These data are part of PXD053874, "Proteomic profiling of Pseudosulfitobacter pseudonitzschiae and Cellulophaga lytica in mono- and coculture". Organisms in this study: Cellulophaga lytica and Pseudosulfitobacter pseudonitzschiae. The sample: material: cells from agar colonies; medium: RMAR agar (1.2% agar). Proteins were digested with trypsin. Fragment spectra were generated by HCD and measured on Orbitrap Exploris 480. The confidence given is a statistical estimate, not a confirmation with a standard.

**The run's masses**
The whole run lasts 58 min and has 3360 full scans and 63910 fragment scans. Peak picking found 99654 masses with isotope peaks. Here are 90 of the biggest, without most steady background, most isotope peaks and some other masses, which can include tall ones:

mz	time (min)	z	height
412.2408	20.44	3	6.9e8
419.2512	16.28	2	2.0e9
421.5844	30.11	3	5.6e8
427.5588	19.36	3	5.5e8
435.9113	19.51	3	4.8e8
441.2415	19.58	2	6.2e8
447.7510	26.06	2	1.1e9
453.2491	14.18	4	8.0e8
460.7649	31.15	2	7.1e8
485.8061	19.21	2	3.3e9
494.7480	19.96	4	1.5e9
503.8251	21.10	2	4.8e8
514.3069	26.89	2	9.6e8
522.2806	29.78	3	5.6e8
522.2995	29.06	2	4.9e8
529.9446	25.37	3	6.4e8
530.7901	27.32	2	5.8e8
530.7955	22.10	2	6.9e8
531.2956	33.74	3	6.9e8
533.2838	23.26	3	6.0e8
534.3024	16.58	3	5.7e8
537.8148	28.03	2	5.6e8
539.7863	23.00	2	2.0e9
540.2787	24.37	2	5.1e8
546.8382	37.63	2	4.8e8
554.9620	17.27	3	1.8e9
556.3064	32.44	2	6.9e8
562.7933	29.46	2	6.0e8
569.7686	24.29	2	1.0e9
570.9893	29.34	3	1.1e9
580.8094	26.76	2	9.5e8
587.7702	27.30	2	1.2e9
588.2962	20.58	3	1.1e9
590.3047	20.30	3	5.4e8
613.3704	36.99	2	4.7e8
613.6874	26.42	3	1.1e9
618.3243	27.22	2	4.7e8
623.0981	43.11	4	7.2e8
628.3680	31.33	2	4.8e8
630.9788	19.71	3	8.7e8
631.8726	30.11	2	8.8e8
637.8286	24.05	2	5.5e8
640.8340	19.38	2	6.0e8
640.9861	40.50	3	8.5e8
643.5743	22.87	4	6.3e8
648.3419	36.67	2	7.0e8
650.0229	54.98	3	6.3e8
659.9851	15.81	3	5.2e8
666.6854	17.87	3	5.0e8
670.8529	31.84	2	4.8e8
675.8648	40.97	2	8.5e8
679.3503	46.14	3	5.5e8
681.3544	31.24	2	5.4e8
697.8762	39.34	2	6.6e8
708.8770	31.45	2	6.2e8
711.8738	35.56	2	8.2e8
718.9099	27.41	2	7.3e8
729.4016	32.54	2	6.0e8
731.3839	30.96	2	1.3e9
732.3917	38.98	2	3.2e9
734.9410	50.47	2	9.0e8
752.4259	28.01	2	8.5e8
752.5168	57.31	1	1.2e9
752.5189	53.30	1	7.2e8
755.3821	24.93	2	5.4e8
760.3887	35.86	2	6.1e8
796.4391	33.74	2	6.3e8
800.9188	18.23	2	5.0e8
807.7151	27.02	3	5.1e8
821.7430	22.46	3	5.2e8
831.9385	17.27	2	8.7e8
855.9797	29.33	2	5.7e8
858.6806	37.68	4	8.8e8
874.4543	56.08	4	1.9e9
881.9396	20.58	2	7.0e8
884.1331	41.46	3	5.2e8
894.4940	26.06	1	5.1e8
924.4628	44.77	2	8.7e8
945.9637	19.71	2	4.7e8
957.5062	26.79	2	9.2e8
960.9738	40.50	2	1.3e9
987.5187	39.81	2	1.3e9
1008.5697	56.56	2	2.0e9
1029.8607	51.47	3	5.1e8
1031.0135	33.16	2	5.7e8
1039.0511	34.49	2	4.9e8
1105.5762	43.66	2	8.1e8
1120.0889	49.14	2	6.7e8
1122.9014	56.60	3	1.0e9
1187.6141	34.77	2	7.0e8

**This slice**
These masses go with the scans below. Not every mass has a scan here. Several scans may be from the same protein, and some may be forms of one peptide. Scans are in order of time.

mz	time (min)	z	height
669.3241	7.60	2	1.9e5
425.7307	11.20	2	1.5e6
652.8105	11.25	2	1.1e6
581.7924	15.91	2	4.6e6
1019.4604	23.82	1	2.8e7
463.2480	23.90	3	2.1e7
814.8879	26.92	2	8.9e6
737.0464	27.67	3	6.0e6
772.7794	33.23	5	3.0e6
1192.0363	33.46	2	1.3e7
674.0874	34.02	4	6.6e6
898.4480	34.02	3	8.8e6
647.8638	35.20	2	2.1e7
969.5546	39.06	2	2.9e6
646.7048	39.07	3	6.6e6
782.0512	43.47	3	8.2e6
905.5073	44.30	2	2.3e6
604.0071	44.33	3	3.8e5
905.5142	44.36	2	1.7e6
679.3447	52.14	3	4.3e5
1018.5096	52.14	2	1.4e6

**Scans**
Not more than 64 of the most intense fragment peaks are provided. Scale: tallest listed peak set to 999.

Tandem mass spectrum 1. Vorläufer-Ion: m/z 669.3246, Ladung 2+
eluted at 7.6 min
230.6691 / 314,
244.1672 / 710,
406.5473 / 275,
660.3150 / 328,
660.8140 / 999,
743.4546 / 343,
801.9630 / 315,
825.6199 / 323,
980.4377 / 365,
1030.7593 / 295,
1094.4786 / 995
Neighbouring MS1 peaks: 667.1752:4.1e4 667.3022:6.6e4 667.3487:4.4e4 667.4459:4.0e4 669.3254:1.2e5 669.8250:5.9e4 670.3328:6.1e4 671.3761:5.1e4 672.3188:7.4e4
Match: TRDKYSNDNPK
Confidence: 60%
Alternative assignments: nothing close
Source protein: Putative membrane protein (Celly_1321, F0RHA7), if the peptide is right
Assignments:
244.1672 y2
660.3150 parent-H2O(2+)
660.8140 parent-NH3(2+)
980.4377 b8
1094.4786 b9

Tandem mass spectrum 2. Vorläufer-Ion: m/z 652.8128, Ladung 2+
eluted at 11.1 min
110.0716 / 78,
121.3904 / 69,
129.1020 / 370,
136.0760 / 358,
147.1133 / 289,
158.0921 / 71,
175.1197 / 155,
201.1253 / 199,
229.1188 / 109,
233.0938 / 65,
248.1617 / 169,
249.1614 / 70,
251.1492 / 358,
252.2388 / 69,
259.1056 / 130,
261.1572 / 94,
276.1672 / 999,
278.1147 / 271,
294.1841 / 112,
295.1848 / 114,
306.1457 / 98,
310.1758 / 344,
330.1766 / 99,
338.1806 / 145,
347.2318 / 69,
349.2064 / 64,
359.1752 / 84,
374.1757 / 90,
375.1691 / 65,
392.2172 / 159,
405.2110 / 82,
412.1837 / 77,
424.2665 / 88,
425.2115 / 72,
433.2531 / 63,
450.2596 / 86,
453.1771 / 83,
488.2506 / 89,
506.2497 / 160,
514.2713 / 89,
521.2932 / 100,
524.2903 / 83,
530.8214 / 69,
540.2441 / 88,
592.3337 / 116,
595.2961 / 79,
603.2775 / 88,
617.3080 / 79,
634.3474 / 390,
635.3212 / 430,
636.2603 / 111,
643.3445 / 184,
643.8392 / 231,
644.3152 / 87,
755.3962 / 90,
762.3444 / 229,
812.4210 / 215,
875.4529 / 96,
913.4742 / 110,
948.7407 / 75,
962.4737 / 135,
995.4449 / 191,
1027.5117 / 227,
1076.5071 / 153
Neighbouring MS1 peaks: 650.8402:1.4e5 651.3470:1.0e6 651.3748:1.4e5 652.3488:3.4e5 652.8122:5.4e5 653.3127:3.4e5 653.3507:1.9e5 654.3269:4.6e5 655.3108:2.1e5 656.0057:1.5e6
Match: YNNTGYAATTTK
Confidence: 99%
Alternative assignments: nothing close
Source protein: Putative membrane protein (Celly_1321, F0RHA7)
Assignments:
129.1020 y1-H2O
136.0760 Imm-Y
147.1133 y1
248.1617 y2
278.1147 b2
306.1457 internal-YAA
349.2064 y3
450.2596 y4
521.2932 y5
592.3337 y6
755.3962 y7
812.4210 y8
913.4742 y9
1027.5117 y10

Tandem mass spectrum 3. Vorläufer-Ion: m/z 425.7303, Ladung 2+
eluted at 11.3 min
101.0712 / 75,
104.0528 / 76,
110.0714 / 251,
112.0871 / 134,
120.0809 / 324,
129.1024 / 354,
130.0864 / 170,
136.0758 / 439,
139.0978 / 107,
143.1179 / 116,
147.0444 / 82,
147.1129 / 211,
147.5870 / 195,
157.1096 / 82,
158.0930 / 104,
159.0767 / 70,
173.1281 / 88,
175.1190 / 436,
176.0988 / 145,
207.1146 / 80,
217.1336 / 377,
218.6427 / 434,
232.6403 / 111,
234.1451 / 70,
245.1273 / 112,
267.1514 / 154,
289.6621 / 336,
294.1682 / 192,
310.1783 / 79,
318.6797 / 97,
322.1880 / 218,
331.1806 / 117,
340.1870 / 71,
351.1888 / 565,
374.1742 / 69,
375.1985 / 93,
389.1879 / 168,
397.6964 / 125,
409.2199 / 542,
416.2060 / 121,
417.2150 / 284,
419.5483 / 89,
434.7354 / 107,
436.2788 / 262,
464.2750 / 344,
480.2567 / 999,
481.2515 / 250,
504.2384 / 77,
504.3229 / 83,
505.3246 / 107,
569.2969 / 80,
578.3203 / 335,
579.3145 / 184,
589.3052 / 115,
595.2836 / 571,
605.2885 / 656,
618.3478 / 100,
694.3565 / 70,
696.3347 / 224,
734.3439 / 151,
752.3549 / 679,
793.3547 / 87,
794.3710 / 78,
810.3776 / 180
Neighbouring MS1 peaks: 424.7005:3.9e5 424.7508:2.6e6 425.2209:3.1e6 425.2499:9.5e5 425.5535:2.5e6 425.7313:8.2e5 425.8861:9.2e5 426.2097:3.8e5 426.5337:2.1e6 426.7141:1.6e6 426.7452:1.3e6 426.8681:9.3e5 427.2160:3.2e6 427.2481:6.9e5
Match: RVDFASR
Confidence: 80%
Alternative assignments: QKNAFSR [10%]
The evidence is split between these peptides.
Source protein: Phosphoadenosine phosphosulfate reductase (SUH3_02795, A0A073JJM5, Pseudosulfitobacter pseudonitzschiae), if the peptide is right
Assignments for the leading candidate:
112.0871 Imm-R-NH3
120.0809 Imm-F
157.1096 y1-H2O
158.0930 y1-NH3
175.1190 y1
245.1273 y2-NH3
417.2150 parent-NH3(2+)
480.2567 y4
589.3052 b5
595.2836 y5
694.3565 y6
Likely interfering peptide: RHGLNTDASFR, charge 3, m/z 425.22; its peaks: b2 294.1682, y2 322.1880, b3 351.1888, y3 409.2199, b4 464.2750, b5 578.3203, y6 696.3347, y7 810.3776

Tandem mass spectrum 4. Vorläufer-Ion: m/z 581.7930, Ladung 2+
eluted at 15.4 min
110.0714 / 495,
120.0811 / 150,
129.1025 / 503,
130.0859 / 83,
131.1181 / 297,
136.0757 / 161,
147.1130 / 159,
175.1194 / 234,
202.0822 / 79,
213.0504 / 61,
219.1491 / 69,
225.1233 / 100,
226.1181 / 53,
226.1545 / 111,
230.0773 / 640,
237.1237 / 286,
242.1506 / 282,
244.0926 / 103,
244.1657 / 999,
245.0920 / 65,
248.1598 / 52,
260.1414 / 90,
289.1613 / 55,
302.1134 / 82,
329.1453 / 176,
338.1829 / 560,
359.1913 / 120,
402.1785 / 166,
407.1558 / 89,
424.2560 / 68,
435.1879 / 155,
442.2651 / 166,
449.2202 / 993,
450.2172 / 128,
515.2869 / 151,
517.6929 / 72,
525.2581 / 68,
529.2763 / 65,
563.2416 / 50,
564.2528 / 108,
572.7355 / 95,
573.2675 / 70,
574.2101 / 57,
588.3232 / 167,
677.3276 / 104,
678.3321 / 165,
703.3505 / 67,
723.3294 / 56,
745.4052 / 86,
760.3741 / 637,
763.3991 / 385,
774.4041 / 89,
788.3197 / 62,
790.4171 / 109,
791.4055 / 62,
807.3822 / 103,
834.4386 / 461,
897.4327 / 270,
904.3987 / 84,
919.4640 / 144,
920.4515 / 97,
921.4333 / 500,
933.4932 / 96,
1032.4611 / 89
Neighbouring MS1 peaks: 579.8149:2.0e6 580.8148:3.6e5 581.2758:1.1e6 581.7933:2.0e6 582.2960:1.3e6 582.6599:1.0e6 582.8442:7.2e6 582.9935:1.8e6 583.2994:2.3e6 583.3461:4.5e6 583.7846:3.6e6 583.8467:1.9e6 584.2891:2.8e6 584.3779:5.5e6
Match: DNVAGTYPTPK
Confidence: 99%
Alternative assignments: nothing close
Source protein: Putative membrane protein (Celly_1321, F0RHA7)
Assignments:
129.1025 y1-H2O
130.0859 y1-NH3
136.0757 Imm-Y
147.1130 y1
202.0822 a2
213.0504 b2-NH3
226.1545 y2-H2O
230.0773 b2
244.1657 y2
329.1453 b3
424.2560 y4-H2O
442.2651 y4
763.3991 y7
834.4386 y8

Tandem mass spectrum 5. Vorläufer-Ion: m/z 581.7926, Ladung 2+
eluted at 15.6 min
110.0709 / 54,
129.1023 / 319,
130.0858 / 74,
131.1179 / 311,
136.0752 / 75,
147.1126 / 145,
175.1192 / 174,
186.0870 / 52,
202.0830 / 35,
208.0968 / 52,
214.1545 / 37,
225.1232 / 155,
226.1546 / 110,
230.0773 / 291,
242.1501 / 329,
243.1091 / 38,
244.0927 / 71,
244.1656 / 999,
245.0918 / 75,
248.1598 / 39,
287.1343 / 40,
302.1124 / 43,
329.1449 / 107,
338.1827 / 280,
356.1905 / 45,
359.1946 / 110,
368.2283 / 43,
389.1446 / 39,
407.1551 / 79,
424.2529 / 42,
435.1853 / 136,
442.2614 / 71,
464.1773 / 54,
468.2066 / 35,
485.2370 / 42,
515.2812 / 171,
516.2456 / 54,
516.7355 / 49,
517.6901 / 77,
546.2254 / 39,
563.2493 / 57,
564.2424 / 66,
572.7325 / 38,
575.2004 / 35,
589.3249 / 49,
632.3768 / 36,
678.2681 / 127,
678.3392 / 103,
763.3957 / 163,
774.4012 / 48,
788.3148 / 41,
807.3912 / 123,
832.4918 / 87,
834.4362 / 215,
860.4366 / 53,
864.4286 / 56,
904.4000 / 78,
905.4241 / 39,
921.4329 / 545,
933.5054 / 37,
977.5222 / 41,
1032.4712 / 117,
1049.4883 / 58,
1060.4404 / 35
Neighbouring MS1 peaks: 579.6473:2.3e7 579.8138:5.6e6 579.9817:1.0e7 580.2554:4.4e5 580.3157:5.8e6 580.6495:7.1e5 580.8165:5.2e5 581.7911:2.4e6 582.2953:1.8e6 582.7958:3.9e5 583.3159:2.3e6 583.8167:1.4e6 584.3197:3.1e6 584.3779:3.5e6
The same precursor as scan 4 and at about the same time. Recurring here: scan 4's b2, b3, y1, y2, y4, y7 and y8.
Match: DNVAGTYPTPK
Confidence: 99%
Alternative assignments: nothing close
Source protein: Putative membrane protein (Celly_1321, F0RHA7)
Assignments:
129.1023 y1-H2O
130.0858 y1-NH3
136.0752 Imm-Y
147.1126 y1
202.0830 a2
226.1546 y2-H2O
230.0773 b2
244.1656 y2
329.1449 b3
424.2529 y4-H2O
442.2614 y4
763.3957 y7
834.4362 y8
933.5054 y9

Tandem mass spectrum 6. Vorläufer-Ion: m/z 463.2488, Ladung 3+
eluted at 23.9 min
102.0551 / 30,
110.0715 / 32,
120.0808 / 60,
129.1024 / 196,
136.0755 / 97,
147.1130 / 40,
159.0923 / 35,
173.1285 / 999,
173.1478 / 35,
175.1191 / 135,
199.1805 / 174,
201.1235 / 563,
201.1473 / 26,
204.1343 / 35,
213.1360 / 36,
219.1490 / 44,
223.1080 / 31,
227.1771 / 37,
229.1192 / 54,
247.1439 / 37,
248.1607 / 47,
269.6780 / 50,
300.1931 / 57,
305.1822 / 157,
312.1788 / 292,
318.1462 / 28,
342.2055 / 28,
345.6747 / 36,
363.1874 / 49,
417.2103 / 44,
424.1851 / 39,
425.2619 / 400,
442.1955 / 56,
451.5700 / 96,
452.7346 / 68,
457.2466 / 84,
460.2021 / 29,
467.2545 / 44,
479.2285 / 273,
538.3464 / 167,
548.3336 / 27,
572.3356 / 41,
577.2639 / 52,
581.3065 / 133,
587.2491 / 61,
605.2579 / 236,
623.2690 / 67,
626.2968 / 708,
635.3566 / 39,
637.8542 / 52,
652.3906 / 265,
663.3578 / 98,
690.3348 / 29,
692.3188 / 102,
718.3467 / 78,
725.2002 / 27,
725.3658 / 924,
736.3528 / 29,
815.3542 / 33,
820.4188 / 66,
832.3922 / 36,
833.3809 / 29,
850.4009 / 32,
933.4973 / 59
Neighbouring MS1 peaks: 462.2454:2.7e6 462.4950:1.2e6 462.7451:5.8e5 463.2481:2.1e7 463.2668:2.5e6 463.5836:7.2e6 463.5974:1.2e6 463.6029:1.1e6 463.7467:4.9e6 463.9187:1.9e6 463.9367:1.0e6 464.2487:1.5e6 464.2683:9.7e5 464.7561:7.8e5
Match: EDKSYINLLHR
Confidence: 99%
Alternative assignments: nothing close
Source protein: Putative membrane protein (Celly_1321, F0RHA7)
Assignments:
102.0551 a1
110.0715 Imm-H
136.0755 Imm-Y
175.1191 y1
213.1360 y3(2+)
269.6780 y4(2+)
312.1788 y2
425.2619 y3
442.1955 b4-H2O
457.2466 parent-H2O(3+)
460.2021 b4
538.3464 y4
572.3356 y9(2+)
605.2579 b5-H2O
623.2690 b5
635.3566 y5-NH3
652.3906 y5
718.3467 b6-H2O
736.3528 b6
832.3922 b7-H2O
850.4009 b7

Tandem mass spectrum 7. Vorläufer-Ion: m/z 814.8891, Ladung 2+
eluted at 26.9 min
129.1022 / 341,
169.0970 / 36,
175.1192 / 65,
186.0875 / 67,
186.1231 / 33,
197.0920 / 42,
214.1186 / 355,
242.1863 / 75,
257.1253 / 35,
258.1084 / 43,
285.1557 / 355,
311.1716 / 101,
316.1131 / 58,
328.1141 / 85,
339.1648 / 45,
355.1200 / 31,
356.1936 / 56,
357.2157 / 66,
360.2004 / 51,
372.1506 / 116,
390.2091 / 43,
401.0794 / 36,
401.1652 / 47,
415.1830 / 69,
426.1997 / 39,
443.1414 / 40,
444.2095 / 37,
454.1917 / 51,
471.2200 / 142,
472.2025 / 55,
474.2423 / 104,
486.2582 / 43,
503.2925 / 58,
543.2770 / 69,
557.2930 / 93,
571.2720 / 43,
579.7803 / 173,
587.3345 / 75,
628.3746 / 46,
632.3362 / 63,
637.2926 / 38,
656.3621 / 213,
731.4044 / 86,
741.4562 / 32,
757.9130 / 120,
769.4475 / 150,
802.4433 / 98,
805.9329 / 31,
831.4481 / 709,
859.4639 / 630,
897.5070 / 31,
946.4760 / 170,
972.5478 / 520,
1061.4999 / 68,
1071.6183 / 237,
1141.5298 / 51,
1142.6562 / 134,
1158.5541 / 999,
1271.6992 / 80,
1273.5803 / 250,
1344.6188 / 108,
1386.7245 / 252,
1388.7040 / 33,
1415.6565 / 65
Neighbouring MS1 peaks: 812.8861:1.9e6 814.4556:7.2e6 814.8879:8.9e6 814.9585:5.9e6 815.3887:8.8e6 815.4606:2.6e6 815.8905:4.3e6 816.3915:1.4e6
Match: VNAADPDDPFLNGQR
Confidence: 99%
Alternative assignments: nothing close
Source protein: Putative membrane protein (Celly_1321, F0RHA7)
Assignments:
175.1192 y1
186.0875 internal-NA
186.1231 a2
197.0920 b2-NH3
214.1186 b2
257.1253 internal-NAA
258.1084 internal-AAD
285.1557 b3
328.1141 internal-DPD
339.1648 b4-NH3
356.1936 b4
360.2004 y3
372.1506 internal-NAAD
443.1414 internal-DPDD
454.1917 b5-NH3
471.2200 b5
474.2423 y4
571.2720 y10-NH3(2+)
579.7803 y10(2+)
637.2926 y11(2+)
831.4481 y7
946.4760 y8
1061.4999 y9
1141.5298 y10-NH3
1158.5541 y10
1273.5803 y11
1344.6188 y12
1415.6565 y13
Likely interfering peptide: IKDEAVIGAVELSQR, charge 2, m/z 814.46; its peaks: b2 242.1863, b3 357.2157, y3 390.2091, b4 486.2582, y4 503.2925, b5 557.2930, y5 632.3362, b6 656.3621, y6 731.4044, b7 769.4475, y7 802.4433, y8 859.4639, b9 897.5070, y9 972.5478, y10 1071.6183, y11 1142.6562, y12 1271.6992, y13 1386.7245

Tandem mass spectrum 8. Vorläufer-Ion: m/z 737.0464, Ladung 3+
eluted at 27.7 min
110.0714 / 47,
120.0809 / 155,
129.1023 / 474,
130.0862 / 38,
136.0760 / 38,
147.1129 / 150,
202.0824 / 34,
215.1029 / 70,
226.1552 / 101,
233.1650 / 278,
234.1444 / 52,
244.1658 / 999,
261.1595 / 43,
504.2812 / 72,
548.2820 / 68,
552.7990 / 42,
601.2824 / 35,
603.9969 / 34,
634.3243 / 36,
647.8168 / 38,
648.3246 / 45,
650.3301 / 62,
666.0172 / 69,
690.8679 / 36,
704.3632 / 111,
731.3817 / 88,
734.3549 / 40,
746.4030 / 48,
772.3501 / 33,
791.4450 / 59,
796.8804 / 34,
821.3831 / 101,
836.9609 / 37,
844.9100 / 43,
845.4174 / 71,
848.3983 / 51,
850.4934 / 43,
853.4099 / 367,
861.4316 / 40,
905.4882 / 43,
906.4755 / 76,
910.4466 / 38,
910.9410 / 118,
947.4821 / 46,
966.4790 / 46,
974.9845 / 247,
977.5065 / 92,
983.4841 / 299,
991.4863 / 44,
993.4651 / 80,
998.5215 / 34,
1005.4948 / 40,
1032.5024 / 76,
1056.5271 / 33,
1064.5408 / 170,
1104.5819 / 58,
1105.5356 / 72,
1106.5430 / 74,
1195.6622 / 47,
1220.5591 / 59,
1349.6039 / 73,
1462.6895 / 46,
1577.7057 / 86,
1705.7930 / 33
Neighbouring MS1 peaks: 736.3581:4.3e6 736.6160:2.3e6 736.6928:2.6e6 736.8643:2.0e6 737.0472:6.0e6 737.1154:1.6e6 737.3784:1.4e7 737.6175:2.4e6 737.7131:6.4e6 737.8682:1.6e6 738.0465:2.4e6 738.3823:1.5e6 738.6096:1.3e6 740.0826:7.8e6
Match: FIKDLEDNGLSADYIRDPK
Confidence: 99%
Alternative assignments: nothing close
Source protein: Putative membrane protein (Celly_1321, F0RHA7)
Assignments:
120.0809 Imm-F
129.1023 y1-H2O
130.0862 y1-NH3
136.0760 Imm-Y
147.1129 y1
226.1552 y2-H2O
233.1650 a2
244.1658 y2
261.1595 b2
504.2812 b4
548.2820 internal-DYIR
650.3301 y17(3+)
746.4030 b6
791.4450 y6
796.8804 y14(2+)
844.9100 y15-NH3(2+)
845.4174 y15-NH3(2+)+i
861.4316 b7
906.4755 y7
910.9410 y16(2+)
966.4790 y17-NH3(2+)
974.9845 y17(2+)
977.5065 y8
983.4841 b17(2+)
1032.5024 b9
1064.5408 y9

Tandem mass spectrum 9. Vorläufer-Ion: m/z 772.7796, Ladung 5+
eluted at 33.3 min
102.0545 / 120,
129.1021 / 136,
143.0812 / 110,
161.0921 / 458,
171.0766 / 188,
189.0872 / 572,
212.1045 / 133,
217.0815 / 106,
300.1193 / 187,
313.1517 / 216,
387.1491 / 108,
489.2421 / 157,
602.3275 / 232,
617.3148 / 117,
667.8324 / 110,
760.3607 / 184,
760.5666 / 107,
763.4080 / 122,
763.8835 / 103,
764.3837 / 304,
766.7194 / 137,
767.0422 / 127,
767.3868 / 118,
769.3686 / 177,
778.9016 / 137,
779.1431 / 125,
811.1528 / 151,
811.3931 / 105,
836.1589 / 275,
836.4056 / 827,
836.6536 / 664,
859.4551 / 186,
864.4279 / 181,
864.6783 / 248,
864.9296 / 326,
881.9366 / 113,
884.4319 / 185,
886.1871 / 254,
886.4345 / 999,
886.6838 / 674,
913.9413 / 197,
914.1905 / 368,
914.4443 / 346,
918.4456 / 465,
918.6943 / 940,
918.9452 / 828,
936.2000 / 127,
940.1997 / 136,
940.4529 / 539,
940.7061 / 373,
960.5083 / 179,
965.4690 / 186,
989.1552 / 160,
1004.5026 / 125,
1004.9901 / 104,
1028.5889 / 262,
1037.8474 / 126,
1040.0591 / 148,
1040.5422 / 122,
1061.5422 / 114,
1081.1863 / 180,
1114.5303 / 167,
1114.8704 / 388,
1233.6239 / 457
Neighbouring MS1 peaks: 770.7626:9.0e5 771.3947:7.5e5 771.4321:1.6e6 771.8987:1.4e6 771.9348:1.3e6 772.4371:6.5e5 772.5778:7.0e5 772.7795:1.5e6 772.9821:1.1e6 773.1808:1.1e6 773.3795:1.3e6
Match: TSESITEFADKTFSGHLQYTHQFDKTSGILEQGR selected as M+1
Confidence: 85%
Alternative assignments: nothing close
Source protein: Putative membrane protein (Celly_1321, F0RHA7)
Assignments:
102.0545 Imm-E
161.0921 a2
171.0766 b2-H2O
189.0872 b2
300.1193 b3-H2O
387.1491 b4-H2O
489.2421 y4
602.3275 y5
859.4551 y8
940.4529 y16(2+)
960.5083 y9
965.4690 parent(4+)
1004.5026 y17(2+)
1037.8474 y27(3+)
1114.5303 y29(3+)
1114.8704 y29(3+)+i

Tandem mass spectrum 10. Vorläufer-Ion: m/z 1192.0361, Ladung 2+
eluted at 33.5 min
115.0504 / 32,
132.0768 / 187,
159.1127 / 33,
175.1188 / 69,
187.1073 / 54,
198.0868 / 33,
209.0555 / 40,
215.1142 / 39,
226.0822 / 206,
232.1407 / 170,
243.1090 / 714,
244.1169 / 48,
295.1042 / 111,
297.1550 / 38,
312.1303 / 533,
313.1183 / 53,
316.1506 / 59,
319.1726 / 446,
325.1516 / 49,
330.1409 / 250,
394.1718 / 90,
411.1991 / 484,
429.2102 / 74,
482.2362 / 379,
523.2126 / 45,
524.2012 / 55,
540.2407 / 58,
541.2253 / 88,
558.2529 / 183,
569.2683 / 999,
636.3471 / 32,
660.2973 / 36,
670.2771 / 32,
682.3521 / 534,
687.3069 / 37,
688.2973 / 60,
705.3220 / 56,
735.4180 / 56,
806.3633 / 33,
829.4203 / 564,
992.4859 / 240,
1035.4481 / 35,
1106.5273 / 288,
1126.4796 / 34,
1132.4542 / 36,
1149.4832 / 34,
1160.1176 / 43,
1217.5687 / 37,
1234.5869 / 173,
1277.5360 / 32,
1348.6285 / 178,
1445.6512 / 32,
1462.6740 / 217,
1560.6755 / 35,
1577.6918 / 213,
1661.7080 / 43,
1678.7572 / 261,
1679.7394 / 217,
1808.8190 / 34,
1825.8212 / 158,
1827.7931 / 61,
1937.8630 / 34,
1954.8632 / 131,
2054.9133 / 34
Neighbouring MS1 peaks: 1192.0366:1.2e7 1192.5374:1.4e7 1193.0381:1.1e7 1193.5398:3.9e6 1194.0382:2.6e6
Match: NQSVEFTDNNQNYFLSYSGR
Confidence: 99%
Alternative assignments: nothing close
Source protein: Putative membrane protein (Celly_1321, F0RHA7)
Assignments:
159.1127 internal-SV-CO
175.1188 y1
187.1073 internal-SV
215.1142 a2
226.0822 b2-NH3
232.1407 y2
243.1090 b2
312.1303 b3-H2O
313.1183 b3-NH3
316.1506 internal-SVE
319.1726 y3
330.1409 b3
411.1991 b4-H2O
429.2102 b4
482.2362 y4
540.2407 b5-H2O
541.2253 b5-NH3
558.2529 b5
569.2683 y5
682.3521 y6
687.3069 b6-H2O
688.2973 b6-NH3
705.3220 b6
806.3633 b7
829.4203 y7
992.4859 y8
1035.4481 b9
1106.5273 y9
1132.4542 b10-NH3
1149.4832 b10
1217.5687 y10-NH3
1234.5869 y10
1277.5360 b11
1348.6285 y11
1445.6512 y12-NH3
1462.6740 y12
1560.6755 y13-NH3
1577.6918 y13
1661.7080 y14-NH3
1678.7572 y14
1825.8212 y15
1954.8632 y16

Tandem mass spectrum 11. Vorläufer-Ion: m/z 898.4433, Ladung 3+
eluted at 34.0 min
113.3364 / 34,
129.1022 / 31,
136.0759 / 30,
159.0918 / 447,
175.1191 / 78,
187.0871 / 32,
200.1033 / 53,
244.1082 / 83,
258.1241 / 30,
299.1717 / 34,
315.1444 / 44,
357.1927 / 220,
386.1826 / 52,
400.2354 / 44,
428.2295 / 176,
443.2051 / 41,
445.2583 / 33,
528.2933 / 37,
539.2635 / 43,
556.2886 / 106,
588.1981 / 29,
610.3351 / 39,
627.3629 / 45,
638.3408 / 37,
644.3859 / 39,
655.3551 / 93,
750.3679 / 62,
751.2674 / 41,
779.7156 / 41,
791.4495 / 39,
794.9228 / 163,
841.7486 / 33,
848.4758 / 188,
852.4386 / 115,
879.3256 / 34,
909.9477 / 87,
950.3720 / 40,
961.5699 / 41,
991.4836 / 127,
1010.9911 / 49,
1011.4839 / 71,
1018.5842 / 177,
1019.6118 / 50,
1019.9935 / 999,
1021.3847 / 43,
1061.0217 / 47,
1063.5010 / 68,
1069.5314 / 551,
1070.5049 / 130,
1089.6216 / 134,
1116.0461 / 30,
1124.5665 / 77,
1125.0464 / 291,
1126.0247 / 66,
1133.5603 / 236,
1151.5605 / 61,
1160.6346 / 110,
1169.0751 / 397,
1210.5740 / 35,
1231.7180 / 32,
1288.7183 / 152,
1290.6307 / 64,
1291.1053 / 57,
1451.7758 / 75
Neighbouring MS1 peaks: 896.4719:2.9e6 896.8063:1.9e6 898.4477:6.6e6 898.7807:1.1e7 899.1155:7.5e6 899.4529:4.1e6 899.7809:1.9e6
Match: LGWAQVGYDDHYGAAAGLGFNLNKR
Confidence: 90%
Alternative assignments: nothing close
Source protein: Putative membrane protein (Celly_1321, F0RHA7)
Assignments:
136.0759 Imm-Y
159.0918 Imm-W
175.1191 y1
200.1033 internal-AQ
244.1082 internal-GW
258.1241 internal-WA
299.1717 internal-AQV
315.1444 internal-GWA
357.1927 b3
386.1826 internal-WAQ
400.2354 y3-NH3
428.2295 b4
443.2051 internal-GWAQ
528.2933 a5
539.2635 b5-NH3
556.2886 b5
627.3629 y5-NH3
638.3408 b6-NH3
644.3859 y5
655.3551 b6
779.7156 y22(3+)
791.4495 y6
794.9228 y15(2+)
841.7486 y23(3+)
848.4758 y7
852.4386 y16(2+)
909.9477 y17(2+)
961.5699 y8
991.4836 y18(2+)
1010.9911 y19-H2O(2+)
1011.4839 y19-NH3(2+)
1018.5842 y9
1019.9935 y19(2+)
1061.0217 y20-NH3(2+)
1069.5314 y20(2+)
1089.6216 y10
1124.5665 y21-H2O(2+)
1125.0464 y21-NH3(2+)
1133.5603 y21(2+)
1169.0751 y22(2+)
1288.7183 y13
1290.6307 y24(2+)
1451.7758 y14

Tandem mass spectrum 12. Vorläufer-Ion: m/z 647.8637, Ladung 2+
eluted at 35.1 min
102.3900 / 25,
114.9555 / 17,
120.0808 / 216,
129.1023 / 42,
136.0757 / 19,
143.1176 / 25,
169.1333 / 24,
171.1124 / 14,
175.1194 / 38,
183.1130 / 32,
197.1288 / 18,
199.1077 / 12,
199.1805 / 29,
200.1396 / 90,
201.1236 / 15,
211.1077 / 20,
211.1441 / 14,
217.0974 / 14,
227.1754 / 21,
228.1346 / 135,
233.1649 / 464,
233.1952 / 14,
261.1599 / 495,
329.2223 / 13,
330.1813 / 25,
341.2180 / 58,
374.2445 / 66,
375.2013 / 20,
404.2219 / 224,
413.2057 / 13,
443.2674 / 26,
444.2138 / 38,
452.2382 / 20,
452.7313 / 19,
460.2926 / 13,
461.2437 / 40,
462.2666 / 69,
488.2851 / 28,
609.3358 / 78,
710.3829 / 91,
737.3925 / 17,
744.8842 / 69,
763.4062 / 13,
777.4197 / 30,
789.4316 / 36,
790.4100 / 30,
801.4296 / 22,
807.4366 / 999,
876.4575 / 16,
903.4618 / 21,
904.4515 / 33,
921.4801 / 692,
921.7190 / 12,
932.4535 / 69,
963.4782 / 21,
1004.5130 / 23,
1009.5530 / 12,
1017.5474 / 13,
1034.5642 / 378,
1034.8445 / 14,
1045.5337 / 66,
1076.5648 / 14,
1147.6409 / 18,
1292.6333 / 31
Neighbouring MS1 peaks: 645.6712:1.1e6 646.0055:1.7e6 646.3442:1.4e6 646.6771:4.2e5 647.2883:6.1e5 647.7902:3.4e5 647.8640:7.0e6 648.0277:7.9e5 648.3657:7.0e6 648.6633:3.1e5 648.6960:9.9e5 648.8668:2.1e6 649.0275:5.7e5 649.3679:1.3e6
Match: FLINPTFSTVR
Confidence: 99%
Alternative assignments: nothing close
Source protein: Putative membrane protein (Celly_1321, F0RHA7)
Assignments:
120.0808 Imm-F
171.1124 internal-PT-CO
175.1194 y1
183.1130 internal-TV-H2O
199.1077 internal-PT
199.1805 internal-LI-CO
200.1396 internal-IN-CO
201.1236 internal-TV
227.1754 internal-LI
228.1346 internal-IN
233.1649 a2
261.1599 b2
341.2180 internal-LIN
374.2445 b3
404.2219 y7(2+)
452.2382 y8-H2O(2+)
452.7313 y8-NH3(2+)
460.2926 a4
461.2437 y8(2+)
462.2666 y4
488.2851 b4
609.3358 y5
710.3829 y6
789.4316 y7-H2O
790.4100 y7-NH3
807.4366 y7
903.4618 b8-NH3
904.4515 y8-NH3
921.4801 y8
1004.5130 b9-NH3
1034.5642 y9
1147.6409 y10

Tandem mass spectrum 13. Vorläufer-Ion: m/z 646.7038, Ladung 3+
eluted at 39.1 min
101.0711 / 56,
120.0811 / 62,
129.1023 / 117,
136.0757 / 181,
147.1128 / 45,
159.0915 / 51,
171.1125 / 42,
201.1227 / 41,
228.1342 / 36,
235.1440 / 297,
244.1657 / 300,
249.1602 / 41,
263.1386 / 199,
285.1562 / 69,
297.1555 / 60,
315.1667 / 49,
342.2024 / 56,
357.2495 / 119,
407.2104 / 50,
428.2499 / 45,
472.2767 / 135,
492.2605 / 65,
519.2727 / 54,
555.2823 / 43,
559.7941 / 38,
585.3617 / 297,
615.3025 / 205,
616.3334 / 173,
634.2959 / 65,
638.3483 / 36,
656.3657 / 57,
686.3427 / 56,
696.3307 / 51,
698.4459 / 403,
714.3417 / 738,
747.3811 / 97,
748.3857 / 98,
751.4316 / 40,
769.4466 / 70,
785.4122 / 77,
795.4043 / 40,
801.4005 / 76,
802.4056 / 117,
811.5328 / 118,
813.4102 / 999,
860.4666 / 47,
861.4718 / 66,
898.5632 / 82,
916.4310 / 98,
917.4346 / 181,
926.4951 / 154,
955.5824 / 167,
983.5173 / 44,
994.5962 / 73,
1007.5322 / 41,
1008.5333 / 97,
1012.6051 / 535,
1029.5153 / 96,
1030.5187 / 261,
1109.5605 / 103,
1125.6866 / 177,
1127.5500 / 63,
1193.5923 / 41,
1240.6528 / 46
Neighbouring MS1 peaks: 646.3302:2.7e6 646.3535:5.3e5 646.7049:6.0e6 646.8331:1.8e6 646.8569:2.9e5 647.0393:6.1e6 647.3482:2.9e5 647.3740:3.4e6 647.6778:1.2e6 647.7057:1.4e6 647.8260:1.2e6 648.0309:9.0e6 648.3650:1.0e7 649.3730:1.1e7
Match: KGGQEDVVLGGSLILDLPK
Confidence: 99%
Alternative assignments: nothing close
Source protein: Putative membrane protein (Celly_1321, F0RHA7)
Assignments:
101.0711 Imm-Q
129.1023 y1-H2O
147.1128 y1
171.1125 internal-LG
201.1227 internal-SL
228.1342 internal-LGG
244.1657 y2
315.1667 internal-LGGS
342.2024 internal-ILD
357.2495 y3
407.2104 b8(2+)
472.2767 y4
492.2605 b10(2+)
555.2823 b12-H2O(2+)
585.3617 y5
686.3427 a7
696.3307 b7-H2O
698.4459 y6
714.3417 b7
785.4122 a8
795.4043 b8-H2O
811.5328 y7
813.4102 b8
898.5632 y8
926.4951 b9
955.5824 y9
983.5173 b10
994.5962 y10-H2O
1012.6051 y10
1109.5605 b12-H2O
1125.6866 y11
1240.6528 b13

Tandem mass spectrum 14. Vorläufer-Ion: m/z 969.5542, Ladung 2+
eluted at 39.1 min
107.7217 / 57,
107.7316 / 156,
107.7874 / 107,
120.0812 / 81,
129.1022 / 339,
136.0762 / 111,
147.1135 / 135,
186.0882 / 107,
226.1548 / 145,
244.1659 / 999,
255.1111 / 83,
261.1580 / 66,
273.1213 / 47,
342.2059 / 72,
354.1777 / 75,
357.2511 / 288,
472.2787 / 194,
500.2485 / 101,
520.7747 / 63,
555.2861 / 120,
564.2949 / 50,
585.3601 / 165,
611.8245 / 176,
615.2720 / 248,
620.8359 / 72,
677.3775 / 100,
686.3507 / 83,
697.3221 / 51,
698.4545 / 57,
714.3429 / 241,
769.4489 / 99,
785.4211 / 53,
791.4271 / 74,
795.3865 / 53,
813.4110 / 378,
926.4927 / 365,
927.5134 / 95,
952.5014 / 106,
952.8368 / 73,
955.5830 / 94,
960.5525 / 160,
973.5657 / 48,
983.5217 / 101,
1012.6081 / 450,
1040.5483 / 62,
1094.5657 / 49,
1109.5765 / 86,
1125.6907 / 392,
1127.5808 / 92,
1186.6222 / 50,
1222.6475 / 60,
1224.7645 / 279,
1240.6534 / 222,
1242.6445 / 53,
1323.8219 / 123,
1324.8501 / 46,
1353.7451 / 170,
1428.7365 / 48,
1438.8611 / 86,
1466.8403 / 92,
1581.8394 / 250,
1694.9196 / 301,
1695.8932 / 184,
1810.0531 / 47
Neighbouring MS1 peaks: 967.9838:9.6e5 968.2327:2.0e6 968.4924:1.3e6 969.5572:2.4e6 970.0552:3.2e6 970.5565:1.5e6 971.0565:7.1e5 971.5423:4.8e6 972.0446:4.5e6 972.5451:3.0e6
The same neutral mass as scan 13, in a different charge state and at about the same time. Recurring here: that scan's y2, y3, y4, y5, y6, y9, y10 and y11.
Match: KGGQEDVVLGGSLILDLPK
Confidence: 99%
Alternative assignments: nothing close
Source protein: Putative membrane protein (Celly_1321, F0RHA7)
Assignments:
129.1022 y1-H2O
147.1135 y1
186.0882 internal-GQ
226.1548 y2-H2O
244.1659 y2
342.2059 internal-ILD
354.1777 b4-NH3
357.2511 y3
472.2787 y4
500.2485 b5
520.7747 b11(2+)
555.2861 b12-H2O(2+)
564.2949 b12(2+)
585.3601 y5
611.8245 b13-H2O(2+)
615.2720 b6
620.8359 b13(2+)
677.3775 b14(2+)
686.3507 a7
697.3221 b7-NH3
698.4545 y6
714.3429 b7
785.4211 a8
791.4271 b16(2+)
795.3865 b8-H2O
813.4110 b8
926.4927 b9
955.5830 y9
960.5525 parent-H2O(2+)
983.5217 b10
1012.6081 y10
1040.5483 b11
1109.5765 b12-H2O
1125.6907 y11
1127.5808 b12
1222.6475 b13-H2O
1224.7645 y12
1240.6534 b13
1323.8219 y13
1353.7451 b14
1438.8611 y14
1466.8403 b15
1581.8394 b16
1694.9196 b17

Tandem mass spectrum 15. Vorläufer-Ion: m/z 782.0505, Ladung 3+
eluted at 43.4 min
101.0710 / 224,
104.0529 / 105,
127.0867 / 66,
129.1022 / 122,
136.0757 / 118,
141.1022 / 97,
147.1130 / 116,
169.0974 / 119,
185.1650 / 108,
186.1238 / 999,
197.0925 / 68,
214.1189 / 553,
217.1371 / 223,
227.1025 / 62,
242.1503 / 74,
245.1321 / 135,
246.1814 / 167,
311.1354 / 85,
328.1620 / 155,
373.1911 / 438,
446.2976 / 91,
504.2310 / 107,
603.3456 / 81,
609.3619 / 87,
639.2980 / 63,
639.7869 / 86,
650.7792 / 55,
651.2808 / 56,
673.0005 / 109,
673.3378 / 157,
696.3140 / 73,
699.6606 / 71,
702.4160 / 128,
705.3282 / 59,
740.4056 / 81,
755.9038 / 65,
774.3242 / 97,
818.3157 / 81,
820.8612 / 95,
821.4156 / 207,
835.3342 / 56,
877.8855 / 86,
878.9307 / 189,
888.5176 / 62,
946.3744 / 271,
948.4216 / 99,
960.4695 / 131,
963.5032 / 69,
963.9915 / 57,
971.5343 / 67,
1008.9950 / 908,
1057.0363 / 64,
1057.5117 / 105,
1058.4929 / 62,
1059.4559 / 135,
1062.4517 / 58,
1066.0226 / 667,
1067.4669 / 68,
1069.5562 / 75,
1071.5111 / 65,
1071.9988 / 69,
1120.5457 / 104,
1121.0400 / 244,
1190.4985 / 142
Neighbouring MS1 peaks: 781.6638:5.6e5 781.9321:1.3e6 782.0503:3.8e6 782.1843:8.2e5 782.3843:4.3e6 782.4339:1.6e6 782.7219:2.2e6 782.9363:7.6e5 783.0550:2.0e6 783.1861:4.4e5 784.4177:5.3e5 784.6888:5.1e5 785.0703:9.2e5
Match: no peptide assigned

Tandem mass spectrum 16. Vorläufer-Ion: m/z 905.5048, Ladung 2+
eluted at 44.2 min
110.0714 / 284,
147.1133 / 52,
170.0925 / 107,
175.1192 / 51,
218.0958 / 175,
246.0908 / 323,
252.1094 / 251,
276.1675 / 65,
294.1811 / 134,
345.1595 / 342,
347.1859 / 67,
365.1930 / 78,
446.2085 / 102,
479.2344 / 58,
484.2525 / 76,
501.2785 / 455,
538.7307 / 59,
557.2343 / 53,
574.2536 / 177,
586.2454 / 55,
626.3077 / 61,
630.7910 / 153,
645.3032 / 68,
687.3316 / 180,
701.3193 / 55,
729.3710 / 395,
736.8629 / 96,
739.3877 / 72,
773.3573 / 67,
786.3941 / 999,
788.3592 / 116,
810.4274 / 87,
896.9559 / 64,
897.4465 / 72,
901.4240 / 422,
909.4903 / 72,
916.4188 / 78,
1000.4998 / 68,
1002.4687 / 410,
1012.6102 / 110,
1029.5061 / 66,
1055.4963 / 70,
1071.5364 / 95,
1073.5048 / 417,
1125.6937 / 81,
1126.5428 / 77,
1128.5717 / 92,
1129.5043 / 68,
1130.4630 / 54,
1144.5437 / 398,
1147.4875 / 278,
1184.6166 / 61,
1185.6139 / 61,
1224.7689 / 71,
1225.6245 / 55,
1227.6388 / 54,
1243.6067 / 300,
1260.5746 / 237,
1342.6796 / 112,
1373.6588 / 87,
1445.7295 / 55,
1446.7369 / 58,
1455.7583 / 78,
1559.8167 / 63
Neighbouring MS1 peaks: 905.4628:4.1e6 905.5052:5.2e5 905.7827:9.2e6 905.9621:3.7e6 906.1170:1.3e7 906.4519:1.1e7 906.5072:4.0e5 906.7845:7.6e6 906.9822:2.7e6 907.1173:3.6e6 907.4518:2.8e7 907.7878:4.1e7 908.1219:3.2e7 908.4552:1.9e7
Compared with scan 13, the neutral mass is about 128.09 Da lighter. Shared peaks include scan 13's y1, y10 and y11. Shifted by that mass: scan 13's b7 to 586.2454 (b6 here).
Match: GGQEDVVLGGSLILDLPK
Confidence: 90%
Alternative assignments: nothing close
Source protein: Putative membrane protein (Celly_1321, F0RHA7)
Assignments:
147.1133 y1
586.2454 b6
1012.6102 y10
1125.6937 y11
1224.7689 y12
1225.6245 b13
Likely interfering peptide: NMVTGAAQMDGAILVVAATDGPMPQTR, charge 3, m/z 905.78; its peaks: y1 175.1192, b2 246.0908, y2 276.1675, b3 345.1595, b4 446.2085, y4 501.2785, b7 645.3032, y6 729.3710, y7 786.3941, y8 901.4240, y9 1002.4687, y10 1073.5048, y11 1144.5437, b12 1147.4875, b13 1260.5746, y13 1342.6796, b14 1373.6588

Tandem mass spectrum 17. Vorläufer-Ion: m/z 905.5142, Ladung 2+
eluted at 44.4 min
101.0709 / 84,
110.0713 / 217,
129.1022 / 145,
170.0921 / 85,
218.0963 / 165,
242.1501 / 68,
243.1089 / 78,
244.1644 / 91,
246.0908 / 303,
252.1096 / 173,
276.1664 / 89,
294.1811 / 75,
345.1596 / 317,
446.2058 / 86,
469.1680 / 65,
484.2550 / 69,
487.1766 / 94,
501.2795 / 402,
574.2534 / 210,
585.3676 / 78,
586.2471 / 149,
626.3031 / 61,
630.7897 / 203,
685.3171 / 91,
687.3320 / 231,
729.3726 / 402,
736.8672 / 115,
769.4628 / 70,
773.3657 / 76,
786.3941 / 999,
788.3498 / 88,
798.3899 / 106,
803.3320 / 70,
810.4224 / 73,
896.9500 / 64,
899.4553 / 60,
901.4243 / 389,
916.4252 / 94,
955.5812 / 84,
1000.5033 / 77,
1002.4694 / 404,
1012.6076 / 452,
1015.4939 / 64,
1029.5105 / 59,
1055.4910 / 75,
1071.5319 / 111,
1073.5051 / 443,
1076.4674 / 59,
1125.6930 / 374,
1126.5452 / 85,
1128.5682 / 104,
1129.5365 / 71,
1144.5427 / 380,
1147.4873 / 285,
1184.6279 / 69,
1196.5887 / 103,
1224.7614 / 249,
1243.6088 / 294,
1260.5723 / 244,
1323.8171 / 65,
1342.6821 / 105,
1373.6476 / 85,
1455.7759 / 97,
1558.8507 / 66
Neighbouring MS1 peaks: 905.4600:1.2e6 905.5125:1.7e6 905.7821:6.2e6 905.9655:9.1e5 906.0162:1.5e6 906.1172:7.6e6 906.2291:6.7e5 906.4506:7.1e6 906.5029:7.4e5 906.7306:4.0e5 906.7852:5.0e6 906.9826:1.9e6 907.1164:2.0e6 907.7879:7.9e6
The same precursor as scan 16 and at about the same time. Recurring here: that scan's b6, y10, y11 and y12.
Match: GGQEDVVLGGSLILDLPK
Confidence: 90%
Alternative assignments: nothing close
Source protein: Putative membrane protein (Celly_1321, F0RHA7)
Assignments:
101.0709 Imm-Q
129.1022 y1-H2O
243.1089 b3
244.1644 y2
469.1680 b5-H2O
487.1766 b5
585.3676 y5
586.2471 b6
685.3171 b7
798.3899 b8
955.5812 y9
1012.6076 y10
1125.6930 y11
1224.7614 y12
1323.8171 y13

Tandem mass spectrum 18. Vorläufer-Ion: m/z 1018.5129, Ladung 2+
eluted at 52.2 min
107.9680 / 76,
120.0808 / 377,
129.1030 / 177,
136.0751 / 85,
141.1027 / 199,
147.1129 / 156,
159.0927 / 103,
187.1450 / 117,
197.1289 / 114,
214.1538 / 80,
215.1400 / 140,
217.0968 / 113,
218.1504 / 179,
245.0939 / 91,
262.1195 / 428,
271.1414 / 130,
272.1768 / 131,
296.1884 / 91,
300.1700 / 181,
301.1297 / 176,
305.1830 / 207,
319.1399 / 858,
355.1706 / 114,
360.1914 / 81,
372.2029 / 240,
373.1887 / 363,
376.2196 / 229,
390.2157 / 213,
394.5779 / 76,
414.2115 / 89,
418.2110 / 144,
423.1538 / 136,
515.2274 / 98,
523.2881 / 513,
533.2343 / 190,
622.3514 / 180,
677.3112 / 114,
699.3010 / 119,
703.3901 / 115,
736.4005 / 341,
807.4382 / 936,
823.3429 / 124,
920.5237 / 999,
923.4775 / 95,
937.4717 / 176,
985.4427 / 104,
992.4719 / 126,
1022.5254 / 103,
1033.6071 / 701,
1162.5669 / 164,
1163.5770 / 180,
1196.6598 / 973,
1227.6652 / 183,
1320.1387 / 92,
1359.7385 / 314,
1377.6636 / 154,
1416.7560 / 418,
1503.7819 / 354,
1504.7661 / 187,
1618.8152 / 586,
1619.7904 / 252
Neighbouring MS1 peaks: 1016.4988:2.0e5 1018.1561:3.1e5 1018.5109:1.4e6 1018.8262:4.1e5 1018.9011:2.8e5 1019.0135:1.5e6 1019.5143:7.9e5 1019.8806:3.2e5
Match: FNGVDSGYYIIANVFASAK
Confidence: 99%
Alternative assignments: nothing close
Source protein: Putative membrane protein (Celly_1321, F0RHA7)
Assignments:
120.0808 Imm-F
129.1030 y1-H2O
136.0751 Imm-Y
147.1129 y1
218.1504 y2
245.0939 b2-NH3
262.1195 b2
271.1414 internal-NGV
301.1297 b3-H2O
305.1830 y3
319.1399 b3
376.2196 y4
390.2157 a4
418.2110 b4
423.1538 internal-DSGY
515.2274 b5-H2O
523.2881 y5
533.2343 b5
622.3514 y6
736.4005 y7
807.4382 y8
920.5237 y9
1033.6071 y10
1196.6598 y11
1359.7385 y12
1416.7560 y13
1503.7819 y14
1618.8152 y15

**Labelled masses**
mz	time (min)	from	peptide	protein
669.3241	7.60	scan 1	TRDKYSNDNPK (uncertain)	Putative membrane protein (F0RHA7), if the peptide is right
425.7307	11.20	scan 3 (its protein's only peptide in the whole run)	RVDFASR (uncertain)	Phosphoadenosine phosphosulfate reductase (A0A073JJM5), if the peptide is right (rests on one peptide)
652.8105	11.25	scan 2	YNNTGYAATTTK	Putative membrane protein (F0RHA7)
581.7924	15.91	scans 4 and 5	DNVAGTYPTPK	Putative membrane protein (F0RHA7)
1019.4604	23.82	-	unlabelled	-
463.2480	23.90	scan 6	EDKSYINLLHR	Putative membrane protein (F0RHA7)
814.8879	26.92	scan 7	VNAADPDDPFLNGQR	Putative membrane protein (F0RHA7)
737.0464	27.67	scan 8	FIKDLEDNGLSADYIRDPK	Putative membrane protein (F0RHA7)
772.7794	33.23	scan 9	TSESITEFADKTFSGHLQYTHQFDKTSGILEQGR selected as M+1	Putative membrane protein (F0RHA7)
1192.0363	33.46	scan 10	NQSVEFTDNNQNYFLSYSGR	Putative membrane protein (F0RHA7)
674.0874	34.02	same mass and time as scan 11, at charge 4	LGWAQVGYDDHYGAAAGLGFNLNKR	Putative membrane protein (F0RHA7)
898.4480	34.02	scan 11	LGWAQVGYDDHYGAAAGLGFNLNKR	Putative membrane protein (F0RHA7)
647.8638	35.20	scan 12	FLINPTFSTVR	Putative membrane protein (F0RHA7)
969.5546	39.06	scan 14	KGGQEDVVLGGSLILDLPK	Putative membrane protein (F0RHA7)
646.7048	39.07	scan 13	KGGQEDVVLGGSLILDLPK	Putative membrane protein (F0RHA7)
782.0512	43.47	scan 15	unlabelled	-
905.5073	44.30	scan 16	GGQEDVVLGGSLILDLPK	Putative membrane protein (F0RHA7)
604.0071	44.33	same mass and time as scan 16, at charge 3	GGQEDVVLGGSLILDLPK	Putative membrane protein (F0RHA7)
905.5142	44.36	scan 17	GGQEDVVLGGSLILDLPK	Putative membrane protein (F0RHA7)
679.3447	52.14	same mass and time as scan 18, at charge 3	FNGVDSGYYIIANVFASAK	Putative membrane protein (F0RHA7)
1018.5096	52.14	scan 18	FNGVDSGYYIIANVFASAK	Putative membrane protein (F0RHA7)

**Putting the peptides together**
- Scans 2, 4, 5, 6, 7, 8, 9, 10, 11, 12, 13, 14, 16, 17 and 18: 12 peptides of Putative membrane protein (Celly_1321, F0RHA7). These scans cover residues 30-71, 129-143, 176-209, 218-261, 498-516, 564-575, 598-608 and 612-630 of its 697 residues. Scan 1 may belong here too.